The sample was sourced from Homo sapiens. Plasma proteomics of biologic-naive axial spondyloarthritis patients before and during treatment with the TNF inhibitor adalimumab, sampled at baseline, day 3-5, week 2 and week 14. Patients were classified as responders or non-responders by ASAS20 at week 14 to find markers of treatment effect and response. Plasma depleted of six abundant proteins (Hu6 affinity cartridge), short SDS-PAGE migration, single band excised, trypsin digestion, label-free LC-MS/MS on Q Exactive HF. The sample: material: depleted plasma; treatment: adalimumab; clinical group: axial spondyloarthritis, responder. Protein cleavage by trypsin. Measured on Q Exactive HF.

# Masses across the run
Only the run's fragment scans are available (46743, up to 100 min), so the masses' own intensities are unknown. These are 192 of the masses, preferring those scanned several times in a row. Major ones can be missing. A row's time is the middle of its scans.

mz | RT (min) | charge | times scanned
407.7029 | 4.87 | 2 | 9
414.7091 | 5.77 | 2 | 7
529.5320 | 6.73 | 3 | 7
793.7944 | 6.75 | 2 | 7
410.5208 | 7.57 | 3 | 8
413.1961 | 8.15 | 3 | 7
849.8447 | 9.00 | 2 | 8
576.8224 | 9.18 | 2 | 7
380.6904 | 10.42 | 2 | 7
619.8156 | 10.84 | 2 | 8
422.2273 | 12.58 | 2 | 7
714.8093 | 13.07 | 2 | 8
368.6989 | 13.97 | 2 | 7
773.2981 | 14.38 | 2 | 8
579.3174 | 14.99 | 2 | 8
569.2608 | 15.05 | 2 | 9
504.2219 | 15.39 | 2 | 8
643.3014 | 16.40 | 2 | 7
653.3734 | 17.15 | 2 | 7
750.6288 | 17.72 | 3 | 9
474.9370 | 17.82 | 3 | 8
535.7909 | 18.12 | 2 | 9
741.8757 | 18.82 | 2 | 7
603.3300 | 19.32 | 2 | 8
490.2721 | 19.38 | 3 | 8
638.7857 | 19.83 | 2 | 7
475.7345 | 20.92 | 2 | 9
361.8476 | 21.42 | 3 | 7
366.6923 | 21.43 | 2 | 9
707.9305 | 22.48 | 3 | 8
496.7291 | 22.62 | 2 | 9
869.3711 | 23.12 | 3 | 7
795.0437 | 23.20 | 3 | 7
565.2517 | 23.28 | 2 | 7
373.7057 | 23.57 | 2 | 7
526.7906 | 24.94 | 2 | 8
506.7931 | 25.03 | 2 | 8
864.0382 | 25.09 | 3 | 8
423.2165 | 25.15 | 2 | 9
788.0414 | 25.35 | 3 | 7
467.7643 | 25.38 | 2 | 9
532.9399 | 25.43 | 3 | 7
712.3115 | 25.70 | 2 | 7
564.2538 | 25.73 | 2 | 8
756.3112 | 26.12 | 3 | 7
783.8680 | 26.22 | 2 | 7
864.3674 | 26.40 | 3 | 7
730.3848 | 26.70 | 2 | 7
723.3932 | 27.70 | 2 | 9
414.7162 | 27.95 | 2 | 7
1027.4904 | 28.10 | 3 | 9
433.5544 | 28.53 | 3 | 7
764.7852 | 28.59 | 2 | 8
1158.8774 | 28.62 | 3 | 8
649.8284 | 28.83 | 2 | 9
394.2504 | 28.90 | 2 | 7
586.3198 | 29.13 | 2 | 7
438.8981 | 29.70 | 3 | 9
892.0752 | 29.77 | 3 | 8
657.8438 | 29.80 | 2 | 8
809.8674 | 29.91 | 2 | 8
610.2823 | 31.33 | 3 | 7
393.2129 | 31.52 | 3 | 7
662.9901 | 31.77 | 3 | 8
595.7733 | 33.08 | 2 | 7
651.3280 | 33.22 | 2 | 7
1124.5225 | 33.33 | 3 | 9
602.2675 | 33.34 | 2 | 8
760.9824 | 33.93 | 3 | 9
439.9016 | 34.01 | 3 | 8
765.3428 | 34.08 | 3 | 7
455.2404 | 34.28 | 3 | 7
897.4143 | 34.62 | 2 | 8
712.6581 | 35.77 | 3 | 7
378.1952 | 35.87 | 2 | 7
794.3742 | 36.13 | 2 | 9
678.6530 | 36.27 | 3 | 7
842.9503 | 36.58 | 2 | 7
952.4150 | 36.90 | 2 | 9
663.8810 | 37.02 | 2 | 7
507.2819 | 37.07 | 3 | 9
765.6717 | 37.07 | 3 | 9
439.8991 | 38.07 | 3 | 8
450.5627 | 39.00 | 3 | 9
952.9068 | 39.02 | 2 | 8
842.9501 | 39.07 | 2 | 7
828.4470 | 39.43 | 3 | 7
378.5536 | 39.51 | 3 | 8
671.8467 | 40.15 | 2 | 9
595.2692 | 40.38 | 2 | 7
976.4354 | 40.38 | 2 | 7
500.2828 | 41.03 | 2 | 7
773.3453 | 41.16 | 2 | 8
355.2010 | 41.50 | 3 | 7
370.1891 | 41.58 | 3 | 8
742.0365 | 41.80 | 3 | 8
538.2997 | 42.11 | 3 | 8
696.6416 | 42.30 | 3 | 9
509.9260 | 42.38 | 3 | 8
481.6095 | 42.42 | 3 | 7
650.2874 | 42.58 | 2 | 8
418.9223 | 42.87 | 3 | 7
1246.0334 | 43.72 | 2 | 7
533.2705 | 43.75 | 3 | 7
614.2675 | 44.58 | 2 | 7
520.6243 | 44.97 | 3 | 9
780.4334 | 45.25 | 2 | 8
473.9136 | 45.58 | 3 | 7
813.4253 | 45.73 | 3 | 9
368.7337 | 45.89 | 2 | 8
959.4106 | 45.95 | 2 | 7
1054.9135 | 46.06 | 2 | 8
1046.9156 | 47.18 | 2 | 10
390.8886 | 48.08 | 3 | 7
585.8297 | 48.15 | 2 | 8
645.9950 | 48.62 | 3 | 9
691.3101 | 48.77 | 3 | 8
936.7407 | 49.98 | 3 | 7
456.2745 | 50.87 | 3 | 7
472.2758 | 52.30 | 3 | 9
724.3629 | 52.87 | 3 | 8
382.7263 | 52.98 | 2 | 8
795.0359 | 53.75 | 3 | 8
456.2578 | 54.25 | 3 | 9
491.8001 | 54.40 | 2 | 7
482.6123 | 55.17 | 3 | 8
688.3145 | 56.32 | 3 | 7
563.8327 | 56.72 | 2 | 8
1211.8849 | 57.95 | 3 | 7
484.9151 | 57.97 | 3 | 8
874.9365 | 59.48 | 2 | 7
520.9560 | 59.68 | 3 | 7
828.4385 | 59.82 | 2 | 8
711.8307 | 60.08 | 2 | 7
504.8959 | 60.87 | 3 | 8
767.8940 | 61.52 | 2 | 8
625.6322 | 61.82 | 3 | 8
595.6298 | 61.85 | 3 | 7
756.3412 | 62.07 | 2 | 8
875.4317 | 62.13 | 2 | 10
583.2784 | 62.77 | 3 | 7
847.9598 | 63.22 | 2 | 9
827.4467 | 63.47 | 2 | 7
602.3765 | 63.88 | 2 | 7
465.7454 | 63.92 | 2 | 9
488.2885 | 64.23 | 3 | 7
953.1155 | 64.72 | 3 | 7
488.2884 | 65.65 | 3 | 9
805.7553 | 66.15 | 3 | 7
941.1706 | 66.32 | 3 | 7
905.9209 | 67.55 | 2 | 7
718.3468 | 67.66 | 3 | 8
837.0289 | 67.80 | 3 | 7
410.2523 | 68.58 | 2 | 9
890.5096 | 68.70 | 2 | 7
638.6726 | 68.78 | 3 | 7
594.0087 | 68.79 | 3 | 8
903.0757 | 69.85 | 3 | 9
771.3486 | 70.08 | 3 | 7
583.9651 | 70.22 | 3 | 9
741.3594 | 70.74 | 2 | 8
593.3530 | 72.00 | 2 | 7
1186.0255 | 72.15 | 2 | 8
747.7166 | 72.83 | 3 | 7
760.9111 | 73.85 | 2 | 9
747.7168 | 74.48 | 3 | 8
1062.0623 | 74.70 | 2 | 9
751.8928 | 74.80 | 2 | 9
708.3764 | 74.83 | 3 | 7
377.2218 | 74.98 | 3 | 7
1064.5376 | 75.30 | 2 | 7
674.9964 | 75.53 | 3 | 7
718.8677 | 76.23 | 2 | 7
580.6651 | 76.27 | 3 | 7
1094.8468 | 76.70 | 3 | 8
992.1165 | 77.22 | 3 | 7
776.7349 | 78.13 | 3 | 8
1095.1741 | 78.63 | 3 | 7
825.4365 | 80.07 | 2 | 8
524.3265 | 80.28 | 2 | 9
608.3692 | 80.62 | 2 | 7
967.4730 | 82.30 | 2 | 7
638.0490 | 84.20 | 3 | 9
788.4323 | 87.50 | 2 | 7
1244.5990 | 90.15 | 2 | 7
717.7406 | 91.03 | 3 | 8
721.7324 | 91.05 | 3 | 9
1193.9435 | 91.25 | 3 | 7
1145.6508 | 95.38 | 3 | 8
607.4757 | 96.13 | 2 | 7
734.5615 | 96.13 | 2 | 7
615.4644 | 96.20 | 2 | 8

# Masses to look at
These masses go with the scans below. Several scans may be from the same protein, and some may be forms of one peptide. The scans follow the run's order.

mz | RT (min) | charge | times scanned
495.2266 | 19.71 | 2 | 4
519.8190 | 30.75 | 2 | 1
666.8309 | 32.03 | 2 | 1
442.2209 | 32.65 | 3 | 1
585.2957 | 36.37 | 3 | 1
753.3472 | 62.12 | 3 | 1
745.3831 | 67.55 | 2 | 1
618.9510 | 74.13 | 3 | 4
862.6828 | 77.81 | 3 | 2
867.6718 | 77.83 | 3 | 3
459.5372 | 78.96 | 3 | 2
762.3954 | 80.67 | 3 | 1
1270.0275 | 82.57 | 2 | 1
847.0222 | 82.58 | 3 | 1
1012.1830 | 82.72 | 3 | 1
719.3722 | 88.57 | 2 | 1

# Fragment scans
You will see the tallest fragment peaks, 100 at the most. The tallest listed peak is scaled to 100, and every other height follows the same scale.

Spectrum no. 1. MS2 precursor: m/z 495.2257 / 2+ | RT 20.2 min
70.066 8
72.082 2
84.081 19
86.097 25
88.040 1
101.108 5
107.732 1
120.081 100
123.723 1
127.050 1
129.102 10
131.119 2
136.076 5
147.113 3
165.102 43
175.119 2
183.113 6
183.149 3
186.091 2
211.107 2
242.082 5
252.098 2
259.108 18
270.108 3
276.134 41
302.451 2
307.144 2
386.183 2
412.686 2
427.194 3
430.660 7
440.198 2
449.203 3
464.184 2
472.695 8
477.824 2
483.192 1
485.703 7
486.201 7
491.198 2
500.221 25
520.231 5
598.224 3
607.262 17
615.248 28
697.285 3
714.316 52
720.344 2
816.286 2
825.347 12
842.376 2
Possible identities:
1. FQVDNN[-17.0265]NR [very low]
2. FQVDNNN[-17.0265]R [very low]
3. FQVDN[-17.0265]NNR [very low]
Peak labels under the best match:
72.082,imm(V)
88.040,imm(D)
120.081,imm(F)
175.119,y(1)
259.108,b(2)-NH3
276.134,b(2)
412.686,y(7)-H2O++
483.192,y(4)-NH3
500.221,y(4)
598.224,y(5)-NH3
615.248,y(5)
697.285,y(6)-NH3
714.316,y(6)
825.347,y(7)-NH3
842.376,y(7)

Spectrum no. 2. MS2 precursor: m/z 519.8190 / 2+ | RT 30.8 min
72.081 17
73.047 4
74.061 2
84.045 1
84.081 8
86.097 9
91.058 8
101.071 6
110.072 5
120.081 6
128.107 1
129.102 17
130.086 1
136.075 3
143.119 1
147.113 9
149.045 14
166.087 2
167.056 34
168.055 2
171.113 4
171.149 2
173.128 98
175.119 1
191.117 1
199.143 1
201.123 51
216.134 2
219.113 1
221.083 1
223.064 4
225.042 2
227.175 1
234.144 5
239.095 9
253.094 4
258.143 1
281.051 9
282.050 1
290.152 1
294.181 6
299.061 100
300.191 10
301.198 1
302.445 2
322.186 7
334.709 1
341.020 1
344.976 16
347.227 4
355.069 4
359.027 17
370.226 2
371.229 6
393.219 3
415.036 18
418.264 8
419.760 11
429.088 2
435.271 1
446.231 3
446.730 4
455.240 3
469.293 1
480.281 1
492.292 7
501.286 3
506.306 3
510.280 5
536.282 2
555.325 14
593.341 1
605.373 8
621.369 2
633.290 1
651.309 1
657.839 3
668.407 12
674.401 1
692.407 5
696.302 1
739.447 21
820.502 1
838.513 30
Possible identities:
1. TVVALHALSK [high]
Peak labels:
72.081,imm(V)
74.061,a(1)
84.081,imm(K-NH3)
86.097,imm(L/I)
110.072,imm(H)
129.102,y(1)-H2O
130.086,y(1)-NH3
143.119,int VA-CO
147.113,y(1)
171.113,int VA
171.149,int VV-CO
173.128,a(2)
199.143,int VV
201.123,b(2)
216.134,y(2)-H2O
234.144,y(2)
300.191,b(3)
322.186,int ALH
334.709,y(6)++
347.227,y(3)
370.226,y(7)++
371.229,b(4)
418.264,y(4)
419.760,y(8)++
435.271,int LHAL
469.293,y(9)++
555.325,y(5)
621.369,b(6)
668.407,y(6)
674.401,b(7)-H2O
692.407,b(7)
739.447,y(7)
820.502,y(8)-H2O
838.513,y(8)

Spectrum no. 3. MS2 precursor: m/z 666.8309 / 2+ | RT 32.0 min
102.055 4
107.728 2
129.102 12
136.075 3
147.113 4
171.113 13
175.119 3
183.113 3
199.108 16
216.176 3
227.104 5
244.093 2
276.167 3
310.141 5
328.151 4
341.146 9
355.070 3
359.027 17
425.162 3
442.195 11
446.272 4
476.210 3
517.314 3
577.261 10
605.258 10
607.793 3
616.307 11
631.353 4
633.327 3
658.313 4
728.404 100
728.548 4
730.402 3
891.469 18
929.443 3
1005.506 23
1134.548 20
Possible identities:
1. TPENYPNAGLTR [high]
Peak labels:
102.055,imm(E)
136.075,imm(Y)
171.113,a(2)
175.119,y(1)
199.108,b(2)
227.104,int PE
244.093,int EN
276.167,y(2)
310.141,b(3)-H2O
328.151,b(3)
341.146,int PEN
425.162,b(4)-NH3
442.195,b(4)
446.272,y(4)
517.314,y(5)
577.261,a(5)
605.258,b(5)
607.793,y(11)-NH3++
616.307,y(11)++
631.353,y(6)
658.313,precursor-NH3++
728.404,y(7)
891.469,y(8)
1005.506,y(9)
1134.548,y(10)

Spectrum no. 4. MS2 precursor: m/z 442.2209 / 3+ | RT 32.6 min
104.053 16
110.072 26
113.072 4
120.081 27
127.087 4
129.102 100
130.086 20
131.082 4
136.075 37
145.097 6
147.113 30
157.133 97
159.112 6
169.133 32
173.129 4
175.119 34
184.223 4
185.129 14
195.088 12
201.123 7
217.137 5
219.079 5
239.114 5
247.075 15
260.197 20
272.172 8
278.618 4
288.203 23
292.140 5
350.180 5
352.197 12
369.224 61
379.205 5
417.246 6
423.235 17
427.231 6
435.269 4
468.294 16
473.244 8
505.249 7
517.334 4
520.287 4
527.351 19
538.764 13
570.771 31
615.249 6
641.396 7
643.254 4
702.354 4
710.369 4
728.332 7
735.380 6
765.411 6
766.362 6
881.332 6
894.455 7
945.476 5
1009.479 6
Possible identities:
1. ALMDETM[+15.9949]KELK [high]
Peak labels:
104.053,imm(M)
129.102,y(1)-H2O
130.086,y(1)-NH3
147.113,y(1)
157.133,a(2)
185.129,b(2)
260.197,y(2)
473.244,y(8)-CH4SO++
505.249,y(8)++
517.334,y(4)
538.764,y(9)-CH4SO++
570.771,y(9)++
765.411,y(6)
894.455,y(7)
1009.479,y(8)

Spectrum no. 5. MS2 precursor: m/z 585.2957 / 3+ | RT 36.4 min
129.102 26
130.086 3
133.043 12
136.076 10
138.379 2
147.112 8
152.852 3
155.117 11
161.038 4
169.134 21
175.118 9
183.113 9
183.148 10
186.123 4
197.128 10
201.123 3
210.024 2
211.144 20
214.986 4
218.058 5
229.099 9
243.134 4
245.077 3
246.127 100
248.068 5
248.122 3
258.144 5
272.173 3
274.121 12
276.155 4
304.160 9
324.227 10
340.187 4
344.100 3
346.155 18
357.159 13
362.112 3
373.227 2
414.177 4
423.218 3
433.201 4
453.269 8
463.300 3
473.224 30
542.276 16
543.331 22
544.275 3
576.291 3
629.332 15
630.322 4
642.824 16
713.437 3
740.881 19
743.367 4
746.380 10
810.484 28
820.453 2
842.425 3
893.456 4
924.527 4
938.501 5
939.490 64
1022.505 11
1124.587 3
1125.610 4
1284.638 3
Possible identities:
1. C[+57.0215]LPVC[+57.0215]GKPVNPVEQ[+0.9840]R [high]
Peak labels:
133.043,a(1)
175.118,y(1)
246.127,a(2)
274.121,b(2)
304.160,y(2)
346.155,int C[+57.0215]GK
357.159,int PVC[+57.0215]
414.177,int PVC[+57.0215]G
433.201,y(3)
542.276,int PVC[+57.0215]GK
629.332,y(5)
642.824,y(11)++
740.881,y(13)++
743.367,y(6)
842.425,y(7)
939.490,y(8)
1124.587,y(10)
1284.638,y(11)

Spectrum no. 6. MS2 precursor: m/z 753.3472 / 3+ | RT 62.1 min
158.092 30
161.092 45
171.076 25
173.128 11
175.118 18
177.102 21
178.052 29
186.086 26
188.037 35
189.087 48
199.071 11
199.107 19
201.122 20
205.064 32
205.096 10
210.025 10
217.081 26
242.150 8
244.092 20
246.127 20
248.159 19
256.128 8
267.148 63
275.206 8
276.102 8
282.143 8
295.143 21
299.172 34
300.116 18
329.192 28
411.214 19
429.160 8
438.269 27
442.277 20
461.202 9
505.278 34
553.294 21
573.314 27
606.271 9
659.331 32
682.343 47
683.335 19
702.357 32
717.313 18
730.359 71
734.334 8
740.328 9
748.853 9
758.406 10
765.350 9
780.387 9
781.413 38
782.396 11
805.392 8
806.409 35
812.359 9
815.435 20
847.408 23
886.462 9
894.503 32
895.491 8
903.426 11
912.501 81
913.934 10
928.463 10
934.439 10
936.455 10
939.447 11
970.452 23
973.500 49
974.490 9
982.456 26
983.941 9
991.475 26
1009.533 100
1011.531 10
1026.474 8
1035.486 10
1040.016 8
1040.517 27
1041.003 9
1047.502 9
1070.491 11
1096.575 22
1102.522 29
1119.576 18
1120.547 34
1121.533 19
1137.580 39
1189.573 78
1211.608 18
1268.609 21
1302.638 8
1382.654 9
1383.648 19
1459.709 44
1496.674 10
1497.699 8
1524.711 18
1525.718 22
Possible identities:
1. TSQ[+0.9840]NSELNNMQDLVEDYKK picked at isotope +1 [low]
2. TSQNSELNN[+0.9840]MQDLVEDYKK picked at isotope +1 [very low]
Peak labels under the best match:
161.092,a(2)
171.076,b(2)-H2O
189.087,b(2)
275.206,y(2)
300.116,b(3)-H2O
438.269,y(3)
553.294,y(4)
682.343,y(5)
748.853,y(12)++
781.413,y(6)
805.392,y(13)++
894.503,y(7)
970.452,y(16)++
1009.533,y(8)
1026.474,y(17)-NH3++
1119.576,y(9)-H2O
1120.547,y(9)-NH3
1137.580,y(9)
1268.609,y(10)
1382.654,y(11)
1383.648,y(11) 13C

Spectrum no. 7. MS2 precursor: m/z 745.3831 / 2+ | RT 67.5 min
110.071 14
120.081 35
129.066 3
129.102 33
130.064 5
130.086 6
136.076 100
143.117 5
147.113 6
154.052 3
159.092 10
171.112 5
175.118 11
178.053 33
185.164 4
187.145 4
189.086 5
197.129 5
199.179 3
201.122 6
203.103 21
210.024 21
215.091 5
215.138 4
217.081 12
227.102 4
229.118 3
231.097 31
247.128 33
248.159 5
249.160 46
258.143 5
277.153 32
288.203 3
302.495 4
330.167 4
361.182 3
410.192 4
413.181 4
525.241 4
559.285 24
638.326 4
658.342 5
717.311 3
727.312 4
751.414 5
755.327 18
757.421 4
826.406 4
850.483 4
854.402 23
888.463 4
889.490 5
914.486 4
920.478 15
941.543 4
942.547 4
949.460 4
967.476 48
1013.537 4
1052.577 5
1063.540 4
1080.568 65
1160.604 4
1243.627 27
Possible identities:
1. TEVSSNHVLIYLD [high]
Peak labels:
110.071,imm(H)
136.076,imm(Y)
203.103,a(2)
229.118,y(2)-H2O
231.097,b(2)
247.128,y(2)
249.160,int IY-CO
277.153,int IY
330.167,b(3)
410.192,y(3)
755.327,b(7)
826.406,a(8)
854.402,b(8)
949.460,b(9)-H2O
967.476,b(9)
1052.577,a(10)
1063.540,b(10)-NH3
1080.568,b(10)
1160.604,y(10)
1243.627,b(11)

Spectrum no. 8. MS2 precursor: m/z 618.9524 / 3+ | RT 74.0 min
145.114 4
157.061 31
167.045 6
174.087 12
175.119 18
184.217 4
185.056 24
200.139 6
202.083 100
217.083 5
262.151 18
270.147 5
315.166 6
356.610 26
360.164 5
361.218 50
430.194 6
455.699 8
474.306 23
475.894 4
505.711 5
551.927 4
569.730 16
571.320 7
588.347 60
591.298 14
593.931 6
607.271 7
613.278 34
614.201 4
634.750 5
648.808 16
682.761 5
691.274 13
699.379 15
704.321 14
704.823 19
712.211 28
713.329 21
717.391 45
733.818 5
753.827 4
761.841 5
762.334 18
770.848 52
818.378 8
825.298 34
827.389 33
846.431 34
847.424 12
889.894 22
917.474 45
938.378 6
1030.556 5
Possible identities: unassigned

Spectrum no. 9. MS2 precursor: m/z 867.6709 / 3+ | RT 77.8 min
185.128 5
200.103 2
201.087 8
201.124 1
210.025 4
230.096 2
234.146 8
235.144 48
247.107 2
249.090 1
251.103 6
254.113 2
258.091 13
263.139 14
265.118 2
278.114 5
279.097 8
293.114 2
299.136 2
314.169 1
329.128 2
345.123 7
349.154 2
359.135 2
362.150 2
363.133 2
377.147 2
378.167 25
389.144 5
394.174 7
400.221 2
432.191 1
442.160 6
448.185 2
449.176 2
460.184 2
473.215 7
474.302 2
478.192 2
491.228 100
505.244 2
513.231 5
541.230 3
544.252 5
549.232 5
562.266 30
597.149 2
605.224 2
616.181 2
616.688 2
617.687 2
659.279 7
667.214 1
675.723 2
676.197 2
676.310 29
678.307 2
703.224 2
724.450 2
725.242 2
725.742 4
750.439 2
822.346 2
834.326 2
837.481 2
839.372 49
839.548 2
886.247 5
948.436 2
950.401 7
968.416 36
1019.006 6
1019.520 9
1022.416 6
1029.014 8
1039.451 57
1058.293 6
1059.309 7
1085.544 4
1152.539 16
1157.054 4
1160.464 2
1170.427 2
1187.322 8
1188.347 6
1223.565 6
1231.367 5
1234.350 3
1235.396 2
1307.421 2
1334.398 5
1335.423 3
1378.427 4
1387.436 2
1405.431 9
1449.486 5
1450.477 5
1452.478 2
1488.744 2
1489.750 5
Possible identities:
1. VYDYYETDEFAIAEYNAPC[+57.0215]SK plus an iron(III) ion in place of three protons (+52.911 Da), site not determined [fairly high]
Peak labels:
185.128,int AI
201.087,int AE
230.096,int PC[+57.0215]-CO
234.146,y(2)
235.144,a(2)
251.103,int YD-CO
258.091,int PC[+57.0215]
263.139,b(2)
265.118,int YE-CO
278.114,int YN
279.097,int YD
293.114,int YE
329.128,int APC[+57.0215]
345.123,int PC[+57.0215]S
349.154,int YNA
377.147,y(3)-NH3
378.167,b(3)
394.174,y(3)
442.160,int YDY
473.215,y(4)-H2O
478.192,int AEYN
491.228,y(4)
513.231,a(4)
541.230,b(4)
544.252,y(5)-H2O
562.266,y(5)
605.224,int YDYY
659.279,y(6)-NH3
676.310,y(6)
822.346,y(7)-NH3
839.372,y(7)
950.401,y(8)-H2O
968.416,y(8)
1022.416,y(9)-NH3
1039.451,y(9)
1152.539,y(10)
1223.565,y(11)
1231.367,b(9)
1378.427,b(10)

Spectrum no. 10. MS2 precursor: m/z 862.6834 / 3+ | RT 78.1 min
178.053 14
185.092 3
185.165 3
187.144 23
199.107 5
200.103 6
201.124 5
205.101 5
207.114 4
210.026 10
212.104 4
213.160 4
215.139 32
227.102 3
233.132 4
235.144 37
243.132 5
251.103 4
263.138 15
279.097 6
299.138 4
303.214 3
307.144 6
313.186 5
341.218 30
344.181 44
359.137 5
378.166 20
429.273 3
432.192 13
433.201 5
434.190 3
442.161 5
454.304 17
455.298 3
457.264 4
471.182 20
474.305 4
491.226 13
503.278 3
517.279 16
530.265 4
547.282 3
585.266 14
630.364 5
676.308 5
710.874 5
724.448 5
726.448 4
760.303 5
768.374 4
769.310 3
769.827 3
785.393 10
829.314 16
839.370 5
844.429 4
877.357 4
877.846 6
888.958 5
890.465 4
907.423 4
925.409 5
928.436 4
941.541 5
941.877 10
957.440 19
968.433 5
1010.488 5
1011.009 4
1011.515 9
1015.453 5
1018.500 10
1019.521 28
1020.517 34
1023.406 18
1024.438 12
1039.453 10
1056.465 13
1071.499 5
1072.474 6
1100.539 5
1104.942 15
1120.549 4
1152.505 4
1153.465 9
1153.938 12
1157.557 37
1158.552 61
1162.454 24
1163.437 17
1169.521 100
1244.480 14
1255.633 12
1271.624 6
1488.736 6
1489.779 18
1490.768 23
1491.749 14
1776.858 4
Against scan 9, this peptide measures about 14.96 Da lighter. Recurring here: scan 9's b(2), b(3), y(4), y(6), y(7) and y(9).
Possible identities:
1. VYDYYETDEFAIAEYNAPC[+57.0215]SK with a calcium ion in place of two protons (+37.947 Da); the site is not settled [fairly high]
Peak labels:
235.144,a(2)
263.138,b(2)
378.166,b(3)
491.226,y(4)
676.308,y(6)
769.310,y(13)++
839.370,y(7)
877.357,y(15)++
941.877,y(16)++
1023.406,y(17)++
1039.453,y(9)
1104.942,y(18)++
1153.938,y(19)-NH3++
1162.454,y(19)++

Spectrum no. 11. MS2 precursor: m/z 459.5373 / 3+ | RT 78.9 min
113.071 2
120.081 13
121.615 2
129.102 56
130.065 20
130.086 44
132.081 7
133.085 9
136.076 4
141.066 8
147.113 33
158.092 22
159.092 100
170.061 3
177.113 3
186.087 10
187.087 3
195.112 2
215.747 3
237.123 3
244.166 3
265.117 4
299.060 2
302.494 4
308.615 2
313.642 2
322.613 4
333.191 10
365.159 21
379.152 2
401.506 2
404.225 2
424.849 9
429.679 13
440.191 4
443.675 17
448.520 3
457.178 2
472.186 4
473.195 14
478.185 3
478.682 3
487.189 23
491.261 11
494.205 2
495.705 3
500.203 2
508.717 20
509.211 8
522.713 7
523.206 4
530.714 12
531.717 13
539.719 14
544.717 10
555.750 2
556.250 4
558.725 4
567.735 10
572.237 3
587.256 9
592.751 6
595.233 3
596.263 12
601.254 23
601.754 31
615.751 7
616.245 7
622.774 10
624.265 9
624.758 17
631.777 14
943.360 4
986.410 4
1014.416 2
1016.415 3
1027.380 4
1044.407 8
Possible identities:
1. NALFC[+57.0215]LESAWK plus a calcium ion in place of two protons (+37.947 Da), site not determined [fairly high]
Peak labels:
120.081,imm(F)
129.102,y(1)-H2O
130.086,y(1)-NH3
147.113,y(1)
158.092,a(2)
159.092,imm(W)
186.087,b(2)
333.191,y(2)
404.225,y(3)
457.178,y(7)-H2O++
491.261,y(4)
530.714,y(8)-H2O++
539.719,y(8)++
587.256,y(9)-H2O++
596.263,y(9)++
622.774,y(10)-H2O++
631.777,y(10)++
1016.415,a(9)
1027.380,b(9)-NH3
1044.407,b(9)

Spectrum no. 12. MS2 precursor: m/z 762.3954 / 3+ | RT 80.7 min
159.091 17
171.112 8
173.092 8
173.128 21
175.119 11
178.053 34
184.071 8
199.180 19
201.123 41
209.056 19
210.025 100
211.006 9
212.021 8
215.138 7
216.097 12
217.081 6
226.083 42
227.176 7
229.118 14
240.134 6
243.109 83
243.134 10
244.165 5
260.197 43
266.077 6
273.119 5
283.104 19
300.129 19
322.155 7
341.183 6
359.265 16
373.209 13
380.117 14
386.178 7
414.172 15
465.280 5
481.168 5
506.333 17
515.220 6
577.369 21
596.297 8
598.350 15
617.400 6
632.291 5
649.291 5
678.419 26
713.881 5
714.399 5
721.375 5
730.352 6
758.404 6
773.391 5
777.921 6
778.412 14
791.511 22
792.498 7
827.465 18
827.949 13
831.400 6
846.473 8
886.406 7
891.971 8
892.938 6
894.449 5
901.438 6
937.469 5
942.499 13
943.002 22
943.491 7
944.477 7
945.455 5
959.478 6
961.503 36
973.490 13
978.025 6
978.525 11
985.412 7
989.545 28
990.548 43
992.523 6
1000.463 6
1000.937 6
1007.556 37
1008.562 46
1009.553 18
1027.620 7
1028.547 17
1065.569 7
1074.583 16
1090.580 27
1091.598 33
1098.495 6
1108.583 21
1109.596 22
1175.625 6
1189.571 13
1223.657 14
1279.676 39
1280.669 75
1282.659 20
Possible identities:
1. DLTATEVQSETALLTWRPPR picked at isotope +1 [low]
Peak labels:
159.091,imm(W)
175.119,y(1)
201.123,a(2)
229.118,b(2)
713.881,y(12)++
730.352,b(7)
777.921,y(13)++
827.465,y(14)++
891.971,y(15)++
942.499,y(16)++
943.002,y(16)++ 13C
945.455,b(9)
978.025,y(17)++
978.525,y(17)++ 13C
1028.547,y(18)++

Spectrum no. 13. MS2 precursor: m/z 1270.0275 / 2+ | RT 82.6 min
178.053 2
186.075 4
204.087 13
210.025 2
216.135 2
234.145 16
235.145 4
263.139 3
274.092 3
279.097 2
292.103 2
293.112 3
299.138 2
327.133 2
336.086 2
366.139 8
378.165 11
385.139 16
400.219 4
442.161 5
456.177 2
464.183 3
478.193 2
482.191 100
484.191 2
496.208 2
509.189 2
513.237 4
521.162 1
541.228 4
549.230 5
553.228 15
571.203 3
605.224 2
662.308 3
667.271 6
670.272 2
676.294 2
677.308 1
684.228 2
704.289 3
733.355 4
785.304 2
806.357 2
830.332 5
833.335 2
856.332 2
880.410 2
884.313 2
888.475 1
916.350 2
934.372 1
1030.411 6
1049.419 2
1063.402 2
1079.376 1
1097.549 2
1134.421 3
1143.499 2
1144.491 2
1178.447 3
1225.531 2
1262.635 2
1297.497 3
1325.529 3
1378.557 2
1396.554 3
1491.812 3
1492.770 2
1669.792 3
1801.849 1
Against scan 9, the neutral mass is about 61.95 Da lighter. Shared peaks include that scan's b(2), b(3), b(4) and y(2).
Possible identities:
1. VYDYYETDEFAIAEYNAPC[+47.9847]SK [fairly high]
Peak labels:
216.135,y(2)-H2O
234.145,y(2)
235.145,a(2)
263.139,b(2)
279.097,int YD
293.112,int YE
299.138,int YY-CO
327.133,int YY
336.086,int PC[+47.9847]S
378.165,b(3)
385.139,y(3)
442.161,int YDY
456.177,int YYE
464.183,y(4)-H2O
478.193,int AEYN
482.191,y(4)
509.189,int YETD
513.237,a(4)
541.228,b(4)
553.228,y(5)
571.203,int DYYE
605.224,int YDYY
667.271,y(6)
676.294,a(5)
704.289,b(5)
830.332,y(7)
833.335,b(6)
1030.411,y(9)
1143.499,y(10)
1178.447,b(9)
1325.529,b(10)
1378.557,b(11)-H2O
1396.554,b(11)

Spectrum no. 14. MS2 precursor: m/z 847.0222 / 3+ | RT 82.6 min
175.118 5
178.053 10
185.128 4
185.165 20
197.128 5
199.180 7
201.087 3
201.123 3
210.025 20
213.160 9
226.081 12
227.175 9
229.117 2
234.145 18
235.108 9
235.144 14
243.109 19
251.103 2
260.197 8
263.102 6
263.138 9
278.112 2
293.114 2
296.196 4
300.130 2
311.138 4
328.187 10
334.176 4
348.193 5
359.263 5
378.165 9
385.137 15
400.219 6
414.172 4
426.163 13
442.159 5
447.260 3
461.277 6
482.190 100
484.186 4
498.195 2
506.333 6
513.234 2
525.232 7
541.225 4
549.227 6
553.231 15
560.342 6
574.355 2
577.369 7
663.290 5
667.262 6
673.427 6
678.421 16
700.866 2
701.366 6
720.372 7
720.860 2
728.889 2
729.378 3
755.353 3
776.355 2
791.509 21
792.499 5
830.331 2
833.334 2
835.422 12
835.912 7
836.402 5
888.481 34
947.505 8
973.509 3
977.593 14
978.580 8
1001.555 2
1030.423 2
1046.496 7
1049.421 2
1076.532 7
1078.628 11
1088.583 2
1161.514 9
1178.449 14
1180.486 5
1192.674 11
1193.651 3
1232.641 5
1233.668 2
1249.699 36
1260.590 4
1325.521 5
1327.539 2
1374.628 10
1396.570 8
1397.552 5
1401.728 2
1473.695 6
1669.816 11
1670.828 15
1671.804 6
The same neutral mass as scan 13, at another charge and at about the same time. Shared peaks include scan 13's b(11), y(2), y(3), y(4), y(5), y(6), y(7) and y(9).
Possible identities:
1. VYDYYETDEFAIAEYNAPC[+47.9847]SK [medium]
Peak labels:
234.145,y(2)
235.144,a(2)
263.138,b(2)
378.165,b(3)
385.137,y(3)
442.159,int YDY
482.190,y(4)
513.234,a(4)
541.225,b(4)
553.231,y(5)
667.262,y(6)
830.331,y(7)
833.334,b(6)
1030.423,y(9)
1049.421,b(8)
1178.449,b(9)
1325.521,b(10)
1396.570,b(11)

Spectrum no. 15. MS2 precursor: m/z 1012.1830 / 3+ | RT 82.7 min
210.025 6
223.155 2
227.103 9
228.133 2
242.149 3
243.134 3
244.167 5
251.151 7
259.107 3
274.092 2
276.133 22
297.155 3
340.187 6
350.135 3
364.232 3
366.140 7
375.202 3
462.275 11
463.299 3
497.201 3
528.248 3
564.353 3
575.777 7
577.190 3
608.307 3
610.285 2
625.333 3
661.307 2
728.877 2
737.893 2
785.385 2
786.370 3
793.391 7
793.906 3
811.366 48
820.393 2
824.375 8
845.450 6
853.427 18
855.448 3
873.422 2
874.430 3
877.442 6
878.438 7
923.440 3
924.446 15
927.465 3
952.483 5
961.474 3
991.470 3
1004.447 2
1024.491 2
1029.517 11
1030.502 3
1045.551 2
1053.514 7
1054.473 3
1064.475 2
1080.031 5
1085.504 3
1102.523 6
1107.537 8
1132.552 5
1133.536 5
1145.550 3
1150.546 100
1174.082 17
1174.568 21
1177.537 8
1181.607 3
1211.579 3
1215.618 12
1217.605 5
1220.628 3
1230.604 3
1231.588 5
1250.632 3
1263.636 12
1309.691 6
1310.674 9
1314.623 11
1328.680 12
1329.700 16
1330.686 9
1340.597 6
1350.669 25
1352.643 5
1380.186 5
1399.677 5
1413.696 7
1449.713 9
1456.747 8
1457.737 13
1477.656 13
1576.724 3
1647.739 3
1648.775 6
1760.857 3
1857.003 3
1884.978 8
Possible identities:
1. FQVDNNN[+0.9840]RLLLQQ[+0.9840]VSLPELPGEYSMK [very low]
2. FQVDN[+0.9840]NNRLLLQQ[+0.9840]VSLPELPGEYSMK [very low]
3. FQVDN[+0.9840]NNRLLLQQVSLPELPGEYSMK picked at isotope +1 [very low]
4. FQVDNN[+0.9840]NRLLLQQ[+0.9840]VSLPELPGEYSMK [very low]
Peak labels under the best match:
227.103,int PE
228.133,int QV
242.149,int LQ
243.134,int EL
259.107,b(2)-NH3
276.133,b(2)
340.187,int LPE
350.135,int GEY
375.202,b(3)
528.248,y(4)
575.777,y(10)++
608.307,b(10)++
728.877,b(12)++
793.391,b(13)++
811.366,y(7)
877.442,b(15)-H2O++
924.446,y(8)
1085.504,b(9)-NH3
1102.523,b(9)
1132.552,y(10)-H2O
1133.536,y(10)-NH3
1150.546,y(10)
1215.618,b(10)
1263.636,y(11)
1310.674,b(11)-H2O
1328.680,b(11)
1330.686,y(23)++
1350.669,y(12)
1380.186,y(24)++
1449.713,y(13)
1456.747,b(12)
1884.978,b(16)

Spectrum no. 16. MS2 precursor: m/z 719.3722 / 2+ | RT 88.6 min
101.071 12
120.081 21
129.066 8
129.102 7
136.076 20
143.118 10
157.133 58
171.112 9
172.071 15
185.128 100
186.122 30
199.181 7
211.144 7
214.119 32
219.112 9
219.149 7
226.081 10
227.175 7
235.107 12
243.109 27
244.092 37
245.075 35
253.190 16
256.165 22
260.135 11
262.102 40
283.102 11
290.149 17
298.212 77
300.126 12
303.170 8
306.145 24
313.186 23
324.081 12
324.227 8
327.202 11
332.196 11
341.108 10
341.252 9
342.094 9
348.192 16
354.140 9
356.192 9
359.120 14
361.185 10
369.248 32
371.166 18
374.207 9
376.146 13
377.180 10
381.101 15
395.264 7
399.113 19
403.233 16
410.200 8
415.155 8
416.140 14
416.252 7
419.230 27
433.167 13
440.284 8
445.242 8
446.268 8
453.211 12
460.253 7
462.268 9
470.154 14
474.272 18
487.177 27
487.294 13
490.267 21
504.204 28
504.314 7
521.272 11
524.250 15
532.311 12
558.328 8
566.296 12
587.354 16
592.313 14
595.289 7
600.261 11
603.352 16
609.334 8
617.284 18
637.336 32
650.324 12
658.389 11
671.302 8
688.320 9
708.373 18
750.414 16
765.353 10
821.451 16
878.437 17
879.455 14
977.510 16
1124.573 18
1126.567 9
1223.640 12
Possible identities:
1. ALLAYAFALAGNQD [high]
Peak labels:
101.071,imm(Q)
120.081,imm(F)
136.076,imm(Y)
157.133,a(2)
185.128,b(2)
243.109,int AGN
244.092,y(2)-H2O
245.075,y(2)-NH3
256.165,int ALA
262.102,y(2)
290.149,int AFA
298.212,b(3)
306.145,int AYA
313.186,int ALAG
332.196,int FAL
341.252,a(4)
348.192,int LAY
356.192,int LAGN
359.120,y(3)-NH3
369.248,b(4)
371.166,int AGNQ
376.146,y(3)
403.233,int AFAL
415.155,y(4)-H2O
416.140,y(4)-NH3
419.230,int LAYA
433.167,y(4)
453.211,int AYAF
487.177,y(5)-NH3
504.204,y(5)
504.314,a(5)
532.311,b(5)
600.261,y(6)-NH3
603.352,b(6)
617.284,y(6)
671.302,y(7)-NH3
688.320,y(7)
750.414,b(7)
821.451,b(8)

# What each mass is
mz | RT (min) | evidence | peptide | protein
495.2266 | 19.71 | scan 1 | FQVDNN[-17.0265]NR (only a guess) | A2M, if the peptide is right
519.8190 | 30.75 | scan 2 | TVVALHALSK | A2M
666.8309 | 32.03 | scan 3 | TPENYPNAGLTR | LPA
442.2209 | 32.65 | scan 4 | ALMDETM[+15.9949]KELK | APOE
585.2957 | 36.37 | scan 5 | C[+57.0215]LPVC[+57.0215]GKPVNPVEQ[+0.9840]R | C1R
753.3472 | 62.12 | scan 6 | TSQ[+0.9840]NSELNNMQDLVEDYKK picked at isotope +1 (uncertain) | KRT2 (or a close relative), a contaminant, if the peptide is right
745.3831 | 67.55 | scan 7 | TEVSSNHVLIYLD | A2M
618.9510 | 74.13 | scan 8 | unknown | -
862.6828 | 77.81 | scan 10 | VYDYYETDEFAIAEYNAPC[+57.0215]SK plus a calcium ion in place of two protons (+37.947 Da), site not determined | A2M
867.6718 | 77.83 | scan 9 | VYDYYETDEFAIAEYNAPC[+57.0215]SK and an iron(III) ion in place of three protons (+52.911 Da), position not fixed by the fragments | A2M
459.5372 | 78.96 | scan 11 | NALFC[+57.0215]LESAWK, carrying a calcium ion in place of two protons (+37.947 Da) at an undetermined site | A2M
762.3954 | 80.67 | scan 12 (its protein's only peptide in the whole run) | DLTATEVQSETALLTWRPPR picked at isotope +1 (uncertain) | TNC, if the peptide is right (rests on one peptide)
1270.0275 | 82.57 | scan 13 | VYDYYETDEFAIAEYNAPC[+47.9847]SK | A2M
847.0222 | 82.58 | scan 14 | VYDYYETDEFAIAEYNAPC[+47.9847]SK (uncertain) | A2M, if the peptide is right
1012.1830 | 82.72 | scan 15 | FQVDNNN[+0.9840]RLLLQQ[+0.9840]VSLPELPGEYSMK (modification uncertain) | A2M
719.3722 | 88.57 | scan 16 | ALLAYAFALAGNQD | A2M

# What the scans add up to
- Scans 2, 7, 9, 10, 11, 13, 15 and 16: 6 peptides of Alpha-2-macroglobulin (A2M, P01023). These scans cover residues 1123-1133, 1148-1161, 1254-1263, 1290-1315, 1408-1420 and 1449-1469 of its 1474 residues. Scans 1 and 14 may belong here too.